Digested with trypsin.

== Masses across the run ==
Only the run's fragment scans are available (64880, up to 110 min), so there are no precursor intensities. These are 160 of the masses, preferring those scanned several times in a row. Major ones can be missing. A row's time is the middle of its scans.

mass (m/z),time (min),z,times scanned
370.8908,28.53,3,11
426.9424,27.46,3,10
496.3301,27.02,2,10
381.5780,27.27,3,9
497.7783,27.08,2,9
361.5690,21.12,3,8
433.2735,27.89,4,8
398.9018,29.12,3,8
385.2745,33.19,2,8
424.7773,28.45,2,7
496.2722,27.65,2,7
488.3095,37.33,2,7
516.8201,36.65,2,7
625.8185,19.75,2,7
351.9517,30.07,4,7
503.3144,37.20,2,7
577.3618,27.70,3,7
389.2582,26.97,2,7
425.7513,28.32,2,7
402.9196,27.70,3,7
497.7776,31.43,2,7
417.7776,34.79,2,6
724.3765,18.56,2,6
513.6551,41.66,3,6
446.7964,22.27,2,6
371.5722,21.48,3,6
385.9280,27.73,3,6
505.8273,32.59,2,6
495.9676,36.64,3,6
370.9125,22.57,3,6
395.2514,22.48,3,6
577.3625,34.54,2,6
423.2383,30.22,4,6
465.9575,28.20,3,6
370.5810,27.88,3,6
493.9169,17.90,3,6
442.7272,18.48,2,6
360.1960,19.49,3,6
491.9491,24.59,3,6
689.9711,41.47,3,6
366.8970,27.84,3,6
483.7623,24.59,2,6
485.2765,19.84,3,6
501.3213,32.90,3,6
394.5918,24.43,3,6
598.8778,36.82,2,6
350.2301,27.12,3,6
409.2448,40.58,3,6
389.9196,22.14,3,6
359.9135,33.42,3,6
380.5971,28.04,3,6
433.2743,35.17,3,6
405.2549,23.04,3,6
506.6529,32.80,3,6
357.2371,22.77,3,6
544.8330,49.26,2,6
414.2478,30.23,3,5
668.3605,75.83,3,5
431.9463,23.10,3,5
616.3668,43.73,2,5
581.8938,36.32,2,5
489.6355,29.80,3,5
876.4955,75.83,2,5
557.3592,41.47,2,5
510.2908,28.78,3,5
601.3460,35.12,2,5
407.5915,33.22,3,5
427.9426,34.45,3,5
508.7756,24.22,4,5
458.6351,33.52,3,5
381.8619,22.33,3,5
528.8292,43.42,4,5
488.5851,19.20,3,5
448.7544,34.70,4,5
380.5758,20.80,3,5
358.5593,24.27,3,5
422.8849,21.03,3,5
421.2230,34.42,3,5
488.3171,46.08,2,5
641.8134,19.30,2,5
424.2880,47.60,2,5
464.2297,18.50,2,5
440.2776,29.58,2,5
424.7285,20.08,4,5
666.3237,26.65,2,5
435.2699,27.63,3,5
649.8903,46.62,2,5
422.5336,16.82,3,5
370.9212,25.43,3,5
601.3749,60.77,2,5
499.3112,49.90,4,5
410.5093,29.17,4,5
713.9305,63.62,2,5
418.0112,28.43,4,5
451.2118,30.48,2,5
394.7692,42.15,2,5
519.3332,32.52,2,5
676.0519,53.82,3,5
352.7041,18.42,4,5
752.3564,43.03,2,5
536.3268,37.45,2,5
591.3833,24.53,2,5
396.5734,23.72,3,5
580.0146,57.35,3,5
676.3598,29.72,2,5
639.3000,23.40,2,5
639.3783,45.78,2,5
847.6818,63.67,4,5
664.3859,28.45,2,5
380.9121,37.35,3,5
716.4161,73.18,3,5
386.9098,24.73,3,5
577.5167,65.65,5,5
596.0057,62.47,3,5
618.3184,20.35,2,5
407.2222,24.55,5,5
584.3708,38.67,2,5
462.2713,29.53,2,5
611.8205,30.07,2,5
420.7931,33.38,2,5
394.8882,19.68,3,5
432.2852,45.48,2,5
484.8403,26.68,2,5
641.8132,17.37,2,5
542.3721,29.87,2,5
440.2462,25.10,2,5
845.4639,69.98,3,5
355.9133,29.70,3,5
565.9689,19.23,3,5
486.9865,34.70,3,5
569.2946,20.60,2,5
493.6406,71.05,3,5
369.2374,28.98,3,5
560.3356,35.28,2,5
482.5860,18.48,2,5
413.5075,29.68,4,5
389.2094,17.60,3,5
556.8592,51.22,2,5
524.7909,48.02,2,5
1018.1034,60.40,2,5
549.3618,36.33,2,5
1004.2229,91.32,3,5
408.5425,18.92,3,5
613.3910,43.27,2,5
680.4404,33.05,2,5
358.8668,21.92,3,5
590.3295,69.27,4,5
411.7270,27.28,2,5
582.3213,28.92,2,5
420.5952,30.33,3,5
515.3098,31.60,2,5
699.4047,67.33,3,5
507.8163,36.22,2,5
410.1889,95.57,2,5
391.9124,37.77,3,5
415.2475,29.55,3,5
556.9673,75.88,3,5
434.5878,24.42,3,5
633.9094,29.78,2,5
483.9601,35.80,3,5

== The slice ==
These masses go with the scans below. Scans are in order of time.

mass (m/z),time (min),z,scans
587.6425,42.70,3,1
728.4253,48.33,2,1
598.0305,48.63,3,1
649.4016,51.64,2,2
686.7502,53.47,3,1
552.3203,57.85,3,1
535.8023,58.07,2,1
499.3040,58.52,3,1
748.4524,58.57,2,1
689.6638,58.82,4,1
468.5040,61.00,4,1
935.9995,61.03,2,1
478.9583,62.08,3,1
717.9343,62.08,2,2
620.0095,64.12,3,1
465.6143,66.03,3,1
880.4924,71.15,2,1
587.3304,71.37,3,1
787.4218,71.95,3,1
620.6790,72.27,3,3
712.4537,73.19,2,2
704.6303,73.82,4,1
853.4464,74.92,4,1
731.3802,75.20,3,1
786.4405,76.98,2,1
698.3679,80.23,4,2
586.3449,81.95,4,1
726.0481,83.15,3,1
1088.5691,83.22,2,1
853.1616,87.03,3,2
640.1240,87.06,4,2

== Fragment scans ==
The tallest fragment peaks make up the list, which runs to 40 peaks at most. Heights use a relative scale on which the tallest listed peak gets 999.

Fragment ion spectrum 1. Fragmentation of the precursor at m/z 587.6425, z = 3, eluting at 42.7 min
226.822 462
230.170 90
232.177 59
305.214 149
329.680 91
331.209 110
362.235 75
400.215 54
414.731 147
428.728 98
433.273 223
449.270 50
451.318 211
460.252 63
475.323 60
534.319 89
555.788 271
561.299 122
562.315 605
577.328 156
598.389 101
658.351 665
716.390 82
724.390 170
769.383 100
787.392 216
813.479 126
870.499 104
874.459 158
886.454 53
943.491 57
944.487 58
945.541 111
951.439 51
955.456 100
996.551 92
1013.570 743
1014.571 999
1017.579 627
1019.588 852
Top hit: (tmtpro)-QEPGTGVEPTEVGR as its M+1 isotope (confidence 99%)
Fragment annotation: [(331.209, "y3"), (460.252, "y4"), (561.299, "y5"), (658.351, "y6"), (329.680, "y6++"), (787.392, "y7"), (943.491, "y9"), (433.273, "b1"), (562.315, "b2"), (716.390, "b4"), (874.459, "b6"), (769.383, "y7-H2O"), (534.319, "a2"), (305.214, "tag ion"), (944.487, "y9 isotope")]

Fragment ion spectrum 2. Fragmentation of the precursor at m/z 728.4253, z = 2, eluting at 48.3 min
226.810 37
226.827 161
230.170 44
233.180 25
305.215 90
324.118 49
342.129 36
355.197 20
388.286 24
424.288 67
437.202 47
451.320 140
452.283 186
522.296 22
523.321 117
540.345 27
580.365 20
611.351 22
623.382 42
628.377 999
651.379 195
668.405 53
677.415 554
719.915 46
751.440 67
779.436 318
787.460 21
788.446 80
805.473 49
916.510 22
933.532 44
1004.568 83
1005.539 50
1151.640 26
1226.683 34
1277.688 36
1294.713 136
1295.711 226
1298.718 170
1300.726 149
Top hit: (tmtpro)-FAQQPEK(tmtpro) (confidence 99%)
Fragment annotation: [(451.320, "y1"), (580.365, "y2"), (677.415, "y3"), (805.473, "y4"), (933.532, "y5"), (1004.568, "y6"), (452.283, "b1"), (523.321, "b2"), (651.379, "b3"), (779.436, "b4"), (1005.539, "b6"), (787.460, "y4-H2O"), (788.446, "y4-NH3"), (916.510, "y5-NH3"), (424.288, "a1"), (623.382, "a3"), (751.440, "a4"), (719.915, "p-NH3++"), (305.215, "tag ion")]

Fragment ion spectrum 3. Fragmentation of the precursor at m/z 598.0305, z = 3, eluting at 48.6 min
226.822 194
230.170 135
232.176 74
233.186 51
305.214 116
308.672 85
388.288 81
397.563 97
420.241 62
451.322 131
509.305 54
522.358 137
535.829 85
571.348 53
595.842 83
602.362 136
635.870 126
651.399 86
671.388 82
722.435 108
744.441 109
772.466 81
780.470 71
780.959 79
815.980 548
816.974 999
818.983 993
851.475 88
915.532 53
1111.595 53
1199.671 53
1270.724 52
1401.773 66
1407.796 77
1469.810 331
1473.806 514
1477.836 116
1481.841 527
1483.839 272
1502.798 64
Top hit: (tmtpro)-GFK(tmtpro)EAEAK(tmtpro) (confidence 90%)
Fragment annotation: [(451.322, "y1"), (522.358, "y2"), (651.399, "y3"), (722.435, "y4"), (851.475, "y5"), (509.305, "b2"), (535.829, "b4++"), (571.348, "b5++"), (1270.724, "b6"), (635.870, "b6++"), (671.388, "b7++"), (305.214, "tag ion")]

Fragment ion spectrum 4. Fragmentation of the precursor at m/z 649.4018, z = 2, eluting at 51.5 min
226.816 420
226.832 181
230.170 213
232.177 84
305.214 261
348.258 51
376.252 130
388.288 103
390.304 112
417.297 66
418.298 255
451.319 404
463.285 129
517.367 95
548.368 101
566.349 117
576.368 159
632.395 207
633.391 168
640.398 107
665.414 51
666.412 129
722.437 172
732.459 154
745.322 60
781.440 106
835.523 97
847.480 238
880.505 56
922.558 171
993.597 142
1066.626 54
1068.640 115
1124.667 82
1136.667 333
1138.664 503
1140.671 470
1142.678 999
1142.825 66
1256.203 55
Top hit: (tmtpro)-ASLGVDK(tmtpro) (confidence 99%)
Fragment annotation: [(451.319, "y1"), (566.349, "y2"), (665.414, "y3"), (722.437, "y4"), (835.523, "y5"), (922.558, "y6"), (376.252, "b1"), (463.285, "b2"), (576.368, "b3"), (633.391, "b4"), (732.459, "b5"), (847.480, "b6"), (348.258, "a1"), (548.368, "a3"), (640.398, "p-H2O++"), (305.214, "tag ion")]
Probably co-isolated: (tmtpro)-LVDGASK(tmtpro) (2+), giving b2 517.367, b3 632.395, y4 666.412, y5 781.440, y6 880.505

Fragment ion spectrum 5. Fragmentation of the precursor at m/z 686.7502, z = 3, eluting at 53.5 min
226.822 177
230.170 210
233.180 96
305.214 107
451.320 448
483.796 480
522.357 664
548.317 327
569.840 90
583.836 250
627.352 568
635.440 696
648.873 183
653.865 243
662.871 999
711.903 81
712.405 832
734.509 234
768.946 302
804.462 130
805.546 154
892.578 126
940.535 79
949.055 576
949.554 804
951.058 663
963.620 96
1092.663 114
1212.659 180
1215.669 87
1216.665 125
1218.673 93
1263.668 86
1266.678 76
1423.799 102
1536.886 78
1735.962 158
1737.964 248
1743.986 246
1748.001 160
Top hit: (tmtpro)-K(tmtpro)NDEASAVLAK(tmtpro) (confidence 99%)
Fragment annotation: [(451.320, "y1"), (522.357, "y2"), (635.440, "y3"), (734.509, "y4"), (805.546, "y5"), (892.578, "y6"), (963.620, "y7"), (1092.663, "y8"), (483.796, "b3++"), (548.317, "b4++"), (583.836, "b5++"), (627.352, "b6++"), (662.871, "b7++"), (1423.799, "b8"), (712.405, "b8++"), (1536.886, "b9"), (768.946, "b9++"), (804.462, "b10++"), (949.554, "b3-NH3"), (653.865, "b7-H2O++"), (305.214, "tag ion")]

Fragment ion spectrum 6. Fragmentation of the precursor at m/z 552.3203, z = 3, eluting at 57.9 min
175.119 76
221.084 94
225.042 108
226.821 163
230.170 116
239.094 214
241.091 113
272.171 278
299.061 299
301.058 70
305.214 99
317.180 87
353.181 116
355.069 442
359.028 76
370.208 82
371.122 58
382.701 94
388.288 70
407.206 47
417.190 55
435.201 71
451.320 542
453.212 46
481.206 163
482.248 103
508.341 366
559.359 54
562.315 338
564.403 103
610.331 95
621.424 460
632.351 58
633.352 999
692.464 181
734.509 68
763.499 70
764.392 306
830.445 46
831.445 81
Top hit: (tmtpro)-GAEAMQAAGLK(tmtpro) (confidence 99%)
Fragment annotation: [(451.320, "y1"), (564.403, "y2"), (621.424, "y3"), (692.464, "y4"), (763.499, "y5"), (562.315, "b3"), (633.352, "b4"), (764.392, "b5"), (305.214, "tag ion")]

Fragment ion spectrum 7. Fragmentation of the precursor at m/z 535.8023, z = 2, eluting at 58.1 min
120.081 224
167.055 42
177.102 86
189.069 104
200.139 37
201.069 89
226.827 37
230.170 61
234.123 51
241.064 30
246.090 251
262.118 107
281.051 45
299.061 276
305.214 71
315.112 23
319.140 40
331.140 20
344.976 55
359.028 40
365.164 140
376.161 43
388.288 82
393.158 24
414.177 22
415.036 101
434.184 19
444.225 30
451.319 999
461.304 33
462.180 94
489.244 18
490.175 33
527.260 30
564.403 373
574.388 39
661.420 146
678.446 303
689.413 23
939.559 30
Top hit: MGGFNLK(tmtpro) (confidence 99%)
Fragment annotation: [(451.319, "y1"), (564.403, "y2"), (678.446, "y3"), (939.559, "y6"), (189.069, "b2"), (246.090, "b3"), (393.158, "b4"), (661.420, "y3-NH3"), (490.175, "b5-NH3"), (365.164, "a4"), (234.123, "int(FN-CO)"), (262.118, "int(FN)"), (319.140, "int(GFN)"), (376.161, "int(GGFN)"), (120.081, "imm. F"), (305.214, "tag ion")]

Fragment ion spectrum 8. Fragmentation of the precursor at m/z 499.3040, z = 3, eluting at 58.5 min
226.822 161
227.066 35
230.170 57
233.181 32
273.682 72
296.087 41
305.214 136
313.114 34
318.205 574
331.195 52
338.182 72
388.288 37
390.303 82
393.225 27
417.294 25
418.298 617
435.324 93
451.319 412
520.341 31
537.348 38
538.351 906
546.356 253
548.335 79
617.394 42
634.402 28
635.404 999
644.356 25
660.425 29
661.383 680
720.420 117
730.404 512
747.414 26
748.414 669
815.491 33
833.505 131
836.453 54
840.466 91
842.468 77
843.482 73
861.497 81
Top hit: (tmtpro)-LQDSLPSK(tmtpro) (confidence 99%)
Fragment annotation: [(451.319, "y1"), (538.351, "y2"), (635.404, "y3"), (318.205, "y3++"), (418.298, "b1"), (546.356, "b2"), (661.383, "b3"), (748.414, "b4"), (861.497, "b5"), (520.341, "y2-H2O"), (617.394, "y3-H2O"), (644.356, "b3-NH3"), (730.404, "b4-H2O"), (843.482, "b5-H2O"), (390.303, "a1"), (720.420, "a4"), (833.505, "a5"), (305.214, "tag ion")]

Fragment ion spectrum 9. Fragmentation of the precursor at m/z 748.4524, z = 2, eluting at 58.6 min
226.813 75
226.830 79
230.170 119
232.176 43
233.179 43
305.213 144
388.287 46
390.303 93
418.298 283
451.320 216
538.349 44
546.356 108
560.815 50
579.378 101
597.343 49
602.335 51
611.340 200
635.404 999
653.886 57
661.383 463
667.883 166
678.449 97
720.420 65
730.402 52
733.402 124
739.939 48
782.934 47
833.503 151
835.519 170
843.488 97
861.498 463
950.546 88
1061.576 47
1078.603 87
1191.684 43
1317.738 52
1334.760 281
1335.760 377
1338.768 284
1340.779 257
Same neutral mass as scan 8, at another charge and at about the same time. Shared peaks include that scan's b1, b2, b3, b5, y1, y2 and y3.
Top hit: (tmtpro)-LQDSLPSK(tmtpro) (confidence 99%)
Fragment annotation: [(451.320, "y1"), (538.349, "y2"), (635.404, "y3"), (835.519, "y5"), (950.546, "y6"), (1078.603, "y7"), (418.298, "b1"), (546.356, "b2"), (661.383, "b3"), (861.498, "b5"), (1061.576, "y7-NH3"), (730.402, "b4-H2O"), (843.488, "b5-H2O"), (390.303, "a1"), (833.503, "a5"), (739.939, "p-NH3++"), (305.213, "tag ion")]

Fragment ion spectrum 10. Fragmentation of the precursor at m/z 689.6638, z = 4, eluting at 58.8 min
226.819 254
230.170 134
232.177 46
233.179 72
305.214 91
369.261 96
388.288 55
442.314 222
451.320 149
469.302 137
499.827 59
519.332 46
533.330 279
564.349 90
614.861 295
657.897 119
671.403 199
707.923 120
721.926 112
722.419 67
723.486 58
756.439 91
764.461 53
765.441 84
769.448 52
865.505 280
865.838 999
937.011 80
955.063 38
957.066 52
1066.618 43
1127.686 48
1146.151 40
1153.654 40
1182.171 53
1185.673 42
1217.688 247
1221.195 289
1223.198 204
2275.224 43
Top hit: (tmtpro)-K(tmtpro)AEGAYLTSVEDK(tmtpro)K(tmtpro) (confidence 99%)
Fragment annotation: [(451.320, "y1"), (442.314, "y2++"), (499.827, "y3++"), (1127.686, "y4"), (564.349, "y4++"), (707.923, "y7++"), (764.461, "y8++"), (369.261, "b1++"), (469.302, "b3++"), (533.330, "b5++"), (614.861, "b6++"), (671.403, "b7++"), (721.926, "b8++"), (765.441, "b9++"), (937.011, "b12++"), (756.439, "b9-H2O++"), (305.214, "tag ion")]

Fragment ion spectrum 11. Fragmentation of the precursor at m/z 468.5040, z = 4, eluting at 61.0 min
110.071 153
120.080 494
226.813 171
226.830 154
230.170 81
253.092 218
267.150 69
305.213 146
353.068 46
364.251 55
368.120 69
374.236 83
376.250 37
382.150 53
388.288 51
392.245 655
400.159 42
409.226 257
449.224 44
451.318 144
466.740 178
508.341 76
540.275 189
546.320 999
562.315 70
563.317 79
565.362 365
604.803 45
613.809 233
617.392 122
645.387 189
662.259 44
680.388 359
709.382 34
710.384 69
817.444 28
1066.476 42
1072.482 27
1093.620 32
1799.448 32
Top hit: (tmtpro)-SPGVFFDHDGGK(tmtpro) (confidence 99%)
Fragment annotation: [(451.318, "y1"), (508.341, "y2"), (565.362, "y3"), (680.388, "y4"), (817.444, "y5"), (409.226, "y5++"), (466.740, "y6++"), (540.275, "y7++"), (613.809, "y8++"), (392.245, "b1"), (546.320, "b3"), (645.387, "b4"), (604.803, "y8-H2O++"), (364.251, "a1"), (617.392, "a4"), (253.092, "int(DH)"), (368.120, "int(DHD)"), (400.159, "int(FDH)"), (110.071, "imm. H"), (120.080, "imm. F"), (305.213, "tag ion")]

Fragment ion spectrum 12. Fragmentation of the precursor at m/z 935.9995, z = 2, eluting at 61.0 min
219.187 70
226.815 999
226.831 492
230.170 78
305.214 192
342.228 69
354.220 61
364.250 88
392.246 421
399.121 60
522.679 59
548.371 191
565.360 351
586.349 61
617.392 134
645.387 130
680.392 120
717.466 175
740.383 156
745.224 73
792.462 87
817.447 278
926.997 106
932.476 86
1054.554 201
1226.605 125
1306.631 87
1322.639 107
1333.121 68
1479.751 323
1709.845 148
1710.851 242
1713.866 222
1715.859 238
The same neutral mass as scan 11, in a different charge state and at about the same time. The peaks in common include that scan's b1, b4, y3, y4 and y5.
Top hit: (tmtpro)-SPGVFFDHDGGK(tmtpro) (confidence 99%)
Fragment annotation: [(565.360, "y3"), (680.392, "y4"), (817.447, "y5"), (932.476, "y6"), (1226.605, "y8"), (1479.751, "y11"), (740.383, "y11++"), (392.246, "b1"), (645.387, "b4"), (792.462, "b5"), (1054.554, "b7"), (1306.631, "b9"), (364.250, "a1"), (617.392, "a4"), (926.997, "p-H2O++"), (305.214, "tag ion")]

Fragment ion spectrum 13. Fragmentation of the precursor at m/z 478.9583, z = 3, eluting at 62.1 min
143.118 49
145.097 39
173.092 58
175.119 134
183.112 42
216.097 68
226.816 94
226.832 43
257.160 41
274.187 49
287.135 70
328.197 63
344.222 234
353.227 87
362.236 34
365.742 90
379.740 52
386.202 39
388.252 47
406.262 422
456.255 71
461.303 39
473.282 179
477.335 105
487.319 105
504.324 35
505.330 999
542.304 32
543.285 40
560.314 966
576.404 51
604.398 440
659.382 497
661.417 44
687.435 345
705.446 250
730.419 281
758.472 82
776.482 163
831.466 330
Top hit: (tmtpro)-TVVTAVSQAVR (confidence 99%)
Fragment annotation: [(175.119, "y1"), (274.187, "y2"), (473.282, "y4"), (560.314, "y5"), (659.382, "y6"), (730.419, "y7"), (831.466, "y8"), (406.262, "b1"), (505.330, "b2"), (604.398, "b3"), (705.446, "b4"), (776.482, "b5"), (257.160, "y2-NH3"), (328.197, "y3-NH3"), (456.255, "y4-NH3"), (542.304, "y5-H2O"), (543.285, "y5-NH3"), (487.319, "b2-H2O"), (687.435, "b4-H2O"), (758.472, "b5-H2O"), (477.335, "a2"), (576.404, "a3"), (145.097, "int(TA-CO)"), (173.092, "int(TA)"), (216.097, "int(SQ)"), (287.135, "int(SQA)"), (386.202, "int(AVSQ)")]

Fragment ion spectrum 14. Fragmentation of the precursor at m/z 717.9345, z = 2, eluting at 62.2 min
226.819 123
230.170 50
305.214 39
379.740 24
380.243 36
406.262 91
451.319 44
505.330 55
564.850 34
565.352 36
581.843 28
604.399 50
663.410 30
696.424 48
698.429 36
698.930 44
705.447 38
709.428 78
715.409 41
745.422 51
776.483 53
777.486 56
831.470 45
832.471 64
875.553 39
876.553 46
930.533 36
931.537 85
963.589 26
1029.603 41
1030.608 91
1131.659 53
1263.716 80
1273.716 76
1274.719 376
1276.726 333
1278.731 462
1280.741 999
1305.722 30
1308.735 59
Same neutral mass as scan 13, at another charge and at about the same time. The peaks in common include scan 13's b1, b2, b3, b4, b5 and y8.
Top hit: (tmtpro)-TVVTAVSQAVR (confidence 90%)
Fragment annotation: [(831.470, "y8"), (930.533, "y9"), (1029.603, "y10"), (406.262, "b1"), (505.330, "b2"), (604.399, "b3"), (705.447, "b4"), (776.483, "b5"), (875.553, "b6"), (305.214, "tag ion")]

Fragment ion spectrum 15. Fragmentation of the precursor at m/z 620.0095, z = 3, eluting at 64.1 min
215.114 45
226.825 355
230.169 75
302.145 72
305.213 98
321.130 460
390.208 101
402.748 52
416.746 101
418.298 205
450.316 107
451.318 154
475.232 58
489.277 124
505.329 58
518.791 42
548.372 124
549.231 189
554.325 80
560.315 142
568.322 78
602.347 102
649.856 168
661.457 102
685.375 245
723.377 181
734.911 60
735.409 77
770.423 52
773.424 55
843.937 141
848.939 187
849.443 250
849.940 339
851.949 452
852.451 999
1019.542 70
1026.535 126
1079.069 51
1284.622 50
Top hit: (tmtpro)-LREEFGVYAVASGR (confidence 99%)
Fragment annotation: [(390.208, "y4"), (489.277, "y5"), (560.315, "y6"), (723.377, "y7"), (1026.535, "y10"), (1284.622, "y12"), (418.298, "b1"), (416.746, "b4++"), (518.791, "b6++"), (568.322, "b7++"), (649.856, "b8++"), (685.375, "b9++"), (734.911, "b10++"), (770.423, "b11++"), (215.114, "y2-NH3"), (302.145, "y3-NH3"), (1019.542, "b6-NH3"), (305.213, "tag ion"), (735.409, "b10++ isotope")]

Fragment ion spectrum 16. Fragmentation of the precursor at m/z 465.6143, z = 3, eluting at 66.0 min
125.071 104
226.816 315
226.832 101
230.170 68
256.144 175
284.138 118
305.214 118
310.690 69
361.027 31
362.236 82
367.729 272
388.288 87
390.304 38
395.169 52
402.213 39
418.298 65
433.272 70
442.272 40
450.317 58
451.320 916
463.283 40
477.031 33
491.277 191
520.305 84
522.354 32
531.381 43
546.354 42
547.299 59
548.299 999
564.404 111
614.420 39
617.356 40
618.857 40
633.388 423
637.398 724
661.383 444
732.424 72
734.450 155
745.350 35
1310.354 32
Top hit: (tmtpro)-GEGIPWK(tmtpro) (confidence 99%)
Fragment annotation: [(451.320, "y1"), (637.398, "y2"), (734.450, "y3"), (367.729, "y3++"), (362.236, "b1"), (491.277, "b2"), (548.299, "b3"), (661.383, "b4"), (310.690, "y2-NH3++"), (463.283, "a2"), (520.305, "a3"), (633.388, "a4"), (256.144, "int(PW-CO)"), (284.138, "int(PW)"), (305.214, "tag ion")]

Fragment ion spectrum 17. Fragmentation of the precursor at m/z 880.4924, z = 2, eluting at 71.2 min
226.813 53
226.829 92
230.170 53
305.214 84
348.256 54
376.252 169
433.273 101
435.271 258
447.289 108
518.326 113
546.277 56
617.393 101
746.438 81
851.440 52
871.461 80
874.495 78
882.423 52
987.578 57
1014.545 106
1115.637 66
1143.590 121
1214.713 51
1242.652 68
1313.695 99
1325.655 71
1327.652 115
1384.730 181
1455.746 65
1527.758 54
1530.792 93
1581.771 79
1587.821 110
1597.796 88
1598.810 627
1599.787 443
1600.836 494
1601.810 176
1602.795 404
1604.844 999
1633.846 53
Top hit: (tmtpro)-AAAVEQLQVWGQR (confidence 99%)
Fragment annotation: [(546.277, "y4"), (1014.545, "y8"), (1143.590, "y9"), (1242.652, "y10"), (1313.695, "y11"), (1384.730, "y12"), (376.252, "b1"), (447.289, "b2"), (518.326, "b3"), (617.393, "b4"), (746.438, "b5"), (874.495, "b6"), (987.578, "b7"), (1115.637, "b8"), (1214.713, "b9"), (348.256, "a1"), (305.214, "tag ion")]

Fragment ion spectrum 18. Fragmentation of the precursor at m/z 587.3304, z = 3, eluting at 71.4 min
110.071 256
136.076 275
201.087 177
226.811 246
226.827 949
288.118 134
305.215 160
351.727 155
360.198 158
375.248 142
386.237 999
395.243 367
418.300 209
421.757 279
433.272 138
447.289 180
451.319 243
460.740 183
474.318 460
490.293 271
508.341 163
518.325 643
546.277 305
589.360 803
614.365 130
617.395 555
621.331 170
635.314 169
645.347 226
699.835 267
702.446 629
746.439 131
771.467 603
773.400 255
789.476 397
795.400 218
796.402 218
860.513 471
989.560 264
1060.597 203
The same neutral mass as scan 17, in a different charge state and at about the same time. Recurring here: scan 17's b2, b3, b4, b5 and y4.
Top hit: (tmtpro)-AAAVEQLQVWGQR (confidence 99%)
Fragment annotation: [(360.198, "y3"), (546.277, "y4"), (645.347, "y5"), (773.400, "y6"), (447.289, "b2"), (518.325, "b3"), (617.395, "b4"), (746.439, "b5"), (305.215, "tag ion")]

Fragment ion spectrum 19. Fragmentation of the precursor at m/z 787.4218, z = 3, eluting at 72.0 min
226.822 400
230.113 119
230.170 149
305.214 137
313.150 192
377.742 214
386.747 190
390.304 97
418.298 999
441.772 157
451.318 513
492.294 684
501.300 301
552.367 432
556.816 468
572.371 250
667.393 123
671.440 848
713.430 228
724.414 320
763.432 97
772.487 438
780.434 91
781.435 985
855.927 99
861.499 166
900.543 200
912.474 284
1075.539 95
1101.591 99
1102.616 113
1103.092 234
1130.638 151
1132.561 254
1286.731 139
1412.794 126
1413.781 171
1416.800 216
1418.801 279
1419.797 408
Top hit: (tmtpro)-LPGVVETEVGYMGGDTK(tmtpro) (confidence 90%)
Fragment annotation: [(451.318, "y1"), (552.367, "y2"), (667.393, "y3"), (724.414, "y4"), (781.435, "y5"), (912.474, "y6"), (1075.539, "y7"), (1132.561, "y8"), (418.298, "b1"), (572.371, "b3"), (671.440, "b4"), (763.432, "y5-H2O"), (390.304, "a1"), (305.214, "tag ion")]

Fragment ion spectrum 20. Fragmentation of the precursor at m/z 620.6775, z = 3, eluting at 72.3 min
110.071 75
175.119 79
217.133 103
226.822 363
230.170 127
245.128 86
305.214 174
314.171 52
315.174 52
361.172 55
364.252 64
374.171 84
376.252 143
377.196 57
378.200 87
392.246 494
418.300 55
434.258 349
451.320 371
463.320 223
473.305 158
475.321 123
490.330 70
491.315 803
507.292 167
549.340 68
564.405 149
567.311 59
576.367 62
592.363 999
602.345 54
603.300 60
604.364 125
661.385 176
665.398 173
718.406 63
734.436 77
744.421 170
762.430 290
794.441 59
Top hit: none found

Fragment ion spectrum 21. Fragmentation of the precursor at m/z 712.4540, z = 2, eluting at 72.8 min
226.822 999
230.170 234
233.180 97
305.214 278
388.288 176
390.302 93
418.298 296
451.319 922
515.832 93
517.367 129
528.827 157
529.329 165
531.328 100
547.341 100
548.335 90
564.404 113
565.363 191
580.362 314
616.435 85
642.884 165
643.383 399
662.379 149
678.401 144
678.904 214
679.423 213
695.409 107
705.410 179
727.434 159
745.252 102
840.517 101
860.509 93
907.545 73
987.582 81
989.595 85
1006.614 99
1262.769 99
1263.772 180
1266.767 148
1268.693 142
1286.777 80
Top hit: (tmtpro)-LVVEDLK(tmtpro) (confidence 99%)
Fragment annotation: [(451.319, "y1"), (564.404, "y2"), (679.423, "y3"), (907.545, "y5"), (1006.614, "y6"), (418.298, "b1"), (517.367, "b2"), (616.435, "b3"), (860.509, "b5"), (989.595, "y6-NH3"), (390.302, "a1"), (305.214, "tag ion")]

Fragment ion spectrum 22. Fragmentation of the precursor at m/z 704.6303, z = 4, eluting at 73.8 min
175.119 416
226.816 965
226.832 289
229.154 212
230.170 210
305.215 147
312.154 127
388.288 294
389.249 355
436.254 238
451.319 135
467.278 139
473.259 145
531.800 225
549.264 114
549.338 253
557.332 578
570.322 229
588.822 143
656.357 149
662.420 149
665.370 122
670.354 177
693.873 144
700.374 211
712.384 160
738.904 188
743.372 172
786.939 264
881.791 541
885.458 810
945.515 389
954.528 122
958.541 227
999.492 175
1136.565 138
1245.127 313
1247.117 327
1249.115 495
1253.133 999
Top hit: (tmtpro)-MIIRDENYFTDK(tmtpro)YELTR (confidence 99%)
Fragment annotation: [(175.119, "y1"), (389.249, "y3"), (557.332, "y6++"), (665.370, "y8++"), (738.904, "y9++"), (999.492, "y13++"), (436.254, "b1"), (549.338, "b2"), (662.420, "b3"), (467.278, "b5++"), (531.800, "b6++"), (588.822, "b7++"), (670.354, "b8++"), (712.384, "b12+++"), (700.374, "p-NH3++++"), (305.215, "tag ion")]

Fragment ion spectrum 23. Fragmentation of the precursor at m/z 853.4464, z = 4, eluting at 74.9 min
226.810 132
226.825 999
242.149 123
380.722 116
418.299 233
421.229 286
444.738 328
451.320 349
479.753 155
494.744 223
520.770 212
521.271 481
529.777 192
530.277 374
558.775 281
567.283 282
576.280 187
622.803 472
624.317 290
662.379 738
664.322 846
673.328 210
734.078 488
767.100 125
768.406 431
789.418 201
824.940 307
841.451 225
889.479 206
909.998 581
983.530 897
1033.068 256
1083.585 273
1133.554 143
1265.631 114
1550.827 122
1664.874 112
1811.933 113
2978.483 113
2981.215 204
Top hit: (tmtpro)-IHNGDM(ox)QQTVFGILGINEEEQREK(tmtpro) as its M+1 isotope (confidence 90%)
Fragment annotation: [(451.320, "y1"), (768.406, "y10++"), (824.940, "y11++"), (909.998, "y13++"), (983.530, "y14++"), (1033.068, "y15++"), (1083.585, "y16++"), (418.299, "b1"), (841.451, "b5"), (421.229, "b5++"), (494.744, "b6++"), (558.775, "b7++"), (622.803, "b8++"), (673.328, "b9++"), (664.322, "b9-H2O++")]

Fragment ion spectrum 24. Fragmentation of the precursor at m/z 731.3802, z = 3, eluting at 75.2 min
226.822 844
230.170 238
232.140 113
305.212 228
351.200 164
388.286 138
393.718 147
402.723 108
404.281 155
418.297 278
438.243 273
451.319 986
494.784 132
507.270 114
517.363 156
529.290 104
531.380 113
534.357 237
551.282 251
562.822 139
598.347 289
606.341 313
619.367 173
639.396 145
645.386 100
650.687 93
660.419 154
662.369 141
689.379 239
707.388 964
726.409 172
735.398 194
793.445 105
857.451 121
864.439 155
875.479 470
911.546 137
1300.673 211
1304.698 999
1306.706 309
Top hit: (tmtpro)-SDVTPALSEMMQM(ox)K(tmtpro) (confidence 99%)
Fragment annotation: [(451.319, "y1"), (598.347, "y2"), (726.409, "y3"), (857.451, "y4"), (507.270, "b2"), (606.341, "b3"), (707.388, "b4"), (875.479, "b6"), (534.357, "y2-CH4SO"), (689.379, "b4-H2O"), (305.212, "tag ion")]

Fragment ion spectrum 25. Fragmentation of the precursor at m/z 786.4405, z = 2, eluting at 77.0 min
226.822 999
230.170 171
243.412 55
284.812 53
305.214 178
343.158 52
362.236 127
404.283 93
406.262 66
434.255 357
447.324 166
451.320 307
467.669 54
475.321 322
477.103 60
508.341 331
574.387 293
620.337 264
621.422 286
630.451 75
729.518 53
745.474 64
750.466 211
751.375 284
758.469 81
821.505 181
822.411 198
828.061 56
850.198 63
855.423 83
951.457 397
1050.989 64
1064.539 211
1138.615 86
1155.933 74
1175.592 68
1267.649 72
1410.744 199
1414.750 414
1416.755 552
Top hit: (tmtpro)-EWMAELGK(tmtpro) (confidence 99%)
Fragment annotation: [(451.320, "y1"), (508.341, "y2"), (621.422, "y3"), (750.466, "y4"), (821.505, "y5"), (1138.615, "y7"), (434.255, "b1"), (620.337, "b2"), (751.375, "b3"), (822.411, "b4"), (951.457, "b5"), (1064.539, "b6"), (406.262, "a1"), (305.214, "tag ion")]

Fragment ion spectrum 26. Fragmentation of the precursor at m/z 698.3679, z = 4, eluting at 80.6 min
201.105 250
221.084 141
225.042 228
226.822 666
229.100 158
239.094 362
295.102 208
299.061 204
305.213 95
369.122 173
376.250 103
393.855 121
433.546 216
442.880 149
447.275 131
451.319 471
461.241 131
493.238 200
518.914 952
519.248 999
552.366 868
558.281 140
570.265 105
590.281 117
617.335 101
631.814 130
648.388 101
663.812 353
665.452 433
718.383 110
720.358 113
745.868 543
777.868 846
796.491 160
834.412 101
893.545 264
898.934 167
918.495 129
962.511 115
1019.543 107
Top hit: (tmtpro)-RFM(ox)DDHGFLDIETPMLTK(tmtpro) (confidence 99%)
Fragment annotation: [(451.319, "y1"), (552.366, "y2"), (665.452, "y3"), (796.491, "y4"), (893.545, "y5"), (447.275, "y5++"), (493.238, "b5++"), (590.281, "b7++"), (393.855, "b7+++"), (663.812, "b8++"), (442.880, "b8+++"), (720.358, "b9++"), (777.868, "b10++"), (518.914, "b10+++"), (834.412, "b11++"), (898.934, "b12++"), (201.105, "int(PM-CO)"), (229.100, "int(PM)"), (305.213, "tag ion"), (519.248, "b10+++ isotope")]

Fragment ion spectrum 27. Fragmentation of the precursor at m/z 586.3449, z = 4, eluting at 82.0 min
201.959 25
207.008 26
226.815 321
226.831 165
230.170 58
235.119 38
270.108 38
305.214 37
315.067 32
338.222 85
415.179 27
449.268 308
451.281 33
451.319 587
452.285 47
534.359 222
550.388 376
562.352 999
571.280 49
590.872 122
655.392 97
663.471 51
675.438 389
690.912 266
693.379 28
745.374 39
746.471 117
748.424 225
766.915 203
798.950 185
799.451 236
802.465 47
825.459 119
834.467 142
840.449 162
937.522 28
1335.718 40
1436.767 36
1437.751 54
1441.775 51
Top hit: (tmtpro)-SGILATDAEVRDFIVK(tmtpro) (confidence 99%)
Fragment annotation: [(451.319, "y1"), (550.388, "y2"), (663.471, "y3"), (590.872, "y7++"), (655.392, "y8++"), (690.912, "y9++"), (748.424, "y10++"), (798.950, "y11++"), (834.467, "y12++"), (449.268, "b2"), (562.352, "b3"), (675.438, "b4"), (746.471, "b5"), (766.915, "b12++"), (840.449, "b13++"), (825.459, "y12-H2O++"), (937.522, "b15-H2O++"), (534.359, "a3"), (415.179, "int(DAEV)"), (305.214, "tag ion"), (799.451, "y11++ isotope")]

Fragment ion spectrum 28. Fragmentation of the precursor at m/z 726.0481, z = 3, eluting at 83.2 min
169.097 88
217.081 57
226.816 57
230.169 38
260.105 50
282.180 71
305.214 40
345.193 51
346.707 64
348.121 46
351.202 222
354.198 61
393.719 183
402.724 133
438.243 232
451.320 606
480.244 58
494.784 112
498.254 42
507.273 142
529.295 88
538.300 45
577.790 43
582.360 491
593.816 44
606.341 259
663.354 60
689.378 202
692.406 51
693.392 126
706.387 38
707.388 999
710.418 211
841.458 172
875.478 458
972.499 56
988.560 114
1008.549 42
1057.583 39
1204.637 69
Against scan 24, this peptide measures about 16.00 Da lighter. Shared peaks include scan 24's b2, b3, b4, b6 and y1. Shifted by that mass: scan 24's y2 to 582.360, y3 to 710.418, y4 to 841.458.
Top hit: (tmtpro)-SDVTPALSEMMQMK(tmtpro) (confidence 99%)
Fragment annotation: [(451.320, "y1"), (582.360, "y2"), (710.418, "y3"), (841.458, "y4"), (972.499, "y5"), (507.273, "b2"), (606.341, "b3"), (707.388, "b4"), (875.478, "b6"), (988.560, "b7"), (1204.637, "b9"), (692.406, "y3-H2O"), (693.392, "y3-NH3"), (689.378, "b4-H2O"), (1057.583, "b8-H2O"), (169.097, "int(PA)"), (217.081, "int(SE)"), (260.105, "int(MQ)"), (282.180, "int(PAL)"), (348.121, "int(SEM)"), (498.254, "int(PALSE)"), (305.214, "tag ion")]

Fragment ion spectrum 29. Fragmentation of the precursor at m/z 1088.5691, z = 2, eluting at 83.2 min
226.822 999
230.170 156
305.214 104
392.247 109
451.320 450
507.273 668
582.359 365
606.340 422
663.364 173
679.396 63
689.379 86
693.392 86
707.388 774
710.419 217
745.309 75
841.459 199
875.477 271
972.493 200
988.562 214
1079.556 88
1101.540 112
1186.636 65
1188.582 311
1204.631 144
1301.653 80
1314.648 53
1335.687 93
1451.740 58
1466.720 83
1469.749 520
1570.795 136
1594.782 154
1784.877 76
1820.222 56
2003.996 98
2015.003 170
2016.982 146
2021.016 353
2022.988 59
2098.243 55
Same neutral mass as scan 28, in a different charge state and at about the same time. Shared peaks include scan 28's b6, b7, b9, y1, y2, y3, y4 and y5.
Top hit: (tmtpro)-SDVTPALSEMMQMK(tmtpro) (confidence 99%)
Fragment annotation: [(451.320, "y1"), (582.359, "y2"), (710.419, "y3"), (841.459, "y4"), (972.493, "y5"), (1101.540, "y6"), (1188.582, "y7"), (1301.653, "y8"), (1469.749, "y10"), (1570.795, "y11"), (1784.877, "y13"), (392.247, "b1"), (507.273, "b2"), (606.340, "b3"), (707.388, "b4"), (875.477, "b6"), (988.562, "b7"), (1204.631, "b9"), (1335.687, "b10"), (1466.720, "b11"), (1594.782, "b12"), (693.392, "y3-NH3"), (1451.740, "y10-H2O"), (689.379, "b4-H2O"), (1186.636, "b9-H2O"), (679.396, "a4"), (1079.556, "p-H2O++"), (305.214, "tag ion")]

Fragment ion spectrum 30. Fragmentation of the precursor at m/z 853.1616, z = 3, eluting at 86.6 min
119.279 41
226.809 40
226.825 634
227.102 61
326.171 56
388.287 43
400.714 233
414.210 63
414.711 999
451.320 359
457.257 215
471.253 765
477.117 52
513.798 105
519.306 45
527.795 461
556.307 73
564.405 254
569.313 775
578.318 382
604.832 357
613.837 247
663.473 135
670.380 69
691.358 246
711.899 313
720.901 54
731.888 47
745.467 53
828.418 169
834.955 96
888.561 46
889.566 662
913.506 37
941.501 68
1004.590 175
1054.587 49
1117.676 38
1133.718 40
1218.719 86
Top hit: (tmtpro)-VN(deam)GDHLITALTIDPEVLK(tmtpro) (confidence 98%)
Fragment annotation: [(451.320, "y1"), (564.405, "y2"), (663.473, "y3"), (889.566, "y5"), (1004.590, "y6"), (1117.676, "y7"), (1218.719, "y8"), (519.306, "b2"), (691.358, "b4"), (828.418, "b5"), (414.711, "b5++"), (941.501, "b6"), (471.253, "b6++"), (1054.587, "b7"), (527.795, "b7++"), (578.318, "b8++"), (613.837, "b9++"), (670.380, "b10++"), (720.901, "b11++"), (834.955, "b13++"), (569.313, "b8-H2O++"), (604.832, "b9-H2O++"), (711.899, "b11-H2O++"), (913.506, "a6"), (227.102, "int(PE)"), (326.171, "int(IDP)")]

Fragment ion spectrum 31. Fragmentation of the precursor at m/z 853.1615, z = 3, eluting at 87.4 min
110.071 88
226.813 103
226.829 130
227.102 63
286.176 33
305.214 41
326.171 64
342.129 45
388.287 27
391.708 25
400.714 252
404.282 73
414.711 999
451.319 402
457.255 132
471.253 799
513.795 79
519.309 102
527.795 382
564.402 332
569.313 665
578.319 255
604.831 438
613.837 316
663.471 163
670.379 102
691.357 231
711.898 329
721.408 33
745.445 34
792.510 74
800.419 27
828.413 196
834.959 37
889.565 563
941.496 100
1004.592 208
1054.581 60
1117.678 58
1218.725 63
The same precursor as scan 30. Recurring here: scan 30's b13++, y1, y2, y3, y5, y6, y7 and y8.
Top hit: (tmtpro)-VN(deam)GDHLITALTIDPEVLK(tmtpro) (confidence 99%)
Fragment annotation: [(451.319, "y1"), (564.402, "y2"), (663.471, "y3"), (792.510, "y4"), (889.565, "y5"), (1004.592, "y6"), (1117.678, "y7"), (1218.725, "y8"), (404.282, "b1"), (519.309, "b2"), (691.357, "b4"), (828.413, "b5"), (414.711, "b5++"), (941.496, "b6"), (471.253, "b6++"), (1054.581, "b7"), (527.795, "b7++"), (578.319, "b8++"), (613.837, "b9++"), (670.379, "b10++"), (834.959, "b13++"), (569.313, "b8-H2O++"), (604.831, "b9-H2O++"), (711.898, "b11-H2O++"), (800.419, "a5"), (227.102, "int(PE)"), (286.176, "int(ITA)"), (326.171, "int(IDP)"), (342.129, "int(DPE)"), (110.071, "imm. H"), (305.214, "tag ion")]

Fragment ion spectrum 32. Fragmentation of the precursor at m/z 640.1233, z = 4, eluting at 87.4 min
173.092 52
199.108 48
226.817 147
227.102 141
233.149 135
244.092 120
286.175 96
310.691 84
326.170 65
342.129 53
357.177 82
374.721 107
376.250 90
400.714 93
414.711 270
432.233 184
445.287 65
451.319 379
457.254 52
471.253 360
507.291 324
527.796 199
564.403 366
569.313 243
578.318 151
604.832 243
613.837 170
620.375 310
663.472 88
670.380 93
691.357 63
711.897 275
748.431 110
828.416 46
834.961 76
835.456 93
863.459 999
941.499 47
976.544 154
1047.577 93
Same neutral mass as scan 30, at another charge. Shared peaks include scan 30's b7++, b8++, b9++, b10++, b13++, y1, y2 and y3.
Top hit: (tmtpro)-VN(deam)GDHLITALTIDPEVLK(tmtpro) (confidence 95%)
Fragment annotation: [(451.319, "y1"), (564.403, "y2"), (663.472, "y3"), (445.287, "y5++"), (691.357, "b4"), (828.416, "b5"), (414.711, "b5++"), (941.499, "b6"), (471.253, "b6++"), (527.796, "b7++"), (578.318, "b8++"), (613.837, "b9++"), (670.380, "b10++"), (834.961, "b13++"), (569.313, "b8-H2O++"), (604.832, "b9-H2O++"), (711.897, "b11-H2O++"), (173.092, "int(TA)"), (199.108, "int(PE-CO)"), (227.102, "int(PE)"), (286.175, "int(ITA)"), (326.170, "int(IDP)"), (342.129, "int(DPE)"), (835.456, "b13++ isotope")]

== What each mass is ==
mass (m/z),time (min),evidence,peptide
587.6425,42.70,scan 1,(tmtpro)-QEPGTGVEPTEVGR as its M+1 isotope
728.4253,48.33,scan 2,(tmtpro)-FAQQPEK(tmtpro)
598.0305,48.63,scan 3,(tmtpro)-GFK(tmtpro)EAEAK(tmtpro)
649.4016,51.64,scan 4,(tmtpro)-ASLGVDK(tmtpro)
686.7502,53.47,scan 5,(tmtpro)-K(tmtpro)NDEASAVLAK(tmtpro)
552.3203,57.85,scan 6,(tmtpro)-GAEAMQAAGLK(tmtpro)
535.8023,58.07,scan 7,MGGFNLK(tmtpro)
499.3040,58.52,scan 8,(tmtpro)-LQDSLPSK(tmtpro)
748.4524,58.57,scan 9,(tmtpro)-LQDSLPSK(tmtpro)
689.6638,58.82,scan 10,(tmtpro)-K(tmtpro)AEGAYLTSVEDK(tmtpro)K(tmtpro)
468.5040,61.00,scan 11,(tmtpro)-SPGVFFDHDGGK(tmtpro)
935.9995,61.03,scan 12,(tmtpro)-SPGVFFDHDGGK(tmtpro)
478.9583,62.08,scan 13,(tmtpro)-TVVTAVSQAVR
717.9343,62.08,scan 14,(tmtpro)-TVVTAVSQAVR
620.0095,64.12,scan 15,(tmtpro)-LREEFGVYAVASGR
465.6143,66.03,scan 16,(tmtpro)-GEGIPWK(tmtpro)
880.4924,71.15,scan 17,(tmtpro)-AAAVEQLQVWGQR
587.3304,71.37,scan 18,(tmtpro)-AAAVEQLQVWGQR
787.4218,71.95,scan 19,(tmtpro)-LPGVVETEVGYMGGDTK(tmtpro)
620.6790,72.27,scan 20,unlabelled
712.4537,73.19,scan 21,(tmtpro)-LVVEDLK(tmtpro)
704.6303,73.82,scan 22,(tmtpro)-MIIRDENYFTDK(tmtpro)YELTR
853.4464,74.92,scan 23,(tmtpro)-IHNGDM(ox)QQTVFGILGINEEEQREK(tmtpro) as its M+1 isotope
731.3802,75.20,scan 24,(tmtpro)-SDVTPALSEMMQM(ox)K(tmtpro)
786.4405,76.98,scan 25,(tmtpro)-EWMAELGK(tmtpro)
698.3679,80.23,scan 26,(tmtpro)-RFM(ox)DDHGFLDIETPMLTK(tmtpro)
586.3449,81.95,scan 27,(tmtpro)-SGILATDAEVRDFIVK(tmtpro)
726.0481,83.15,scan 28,(tmtpro)-SDVTPALSEMMQMK(tmtpro)
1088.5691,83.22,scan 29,(tmtpro)-SDVTPALSEMMQMK(tmtpro)
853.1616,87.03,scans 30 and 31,(tmtpro)-VN(deam)GDHLITALTIDPEVLK(tmtpro)
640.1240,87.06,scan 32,(tmtpro)-VN(deam)GDHLITALTIDPEVLK(tmtpro)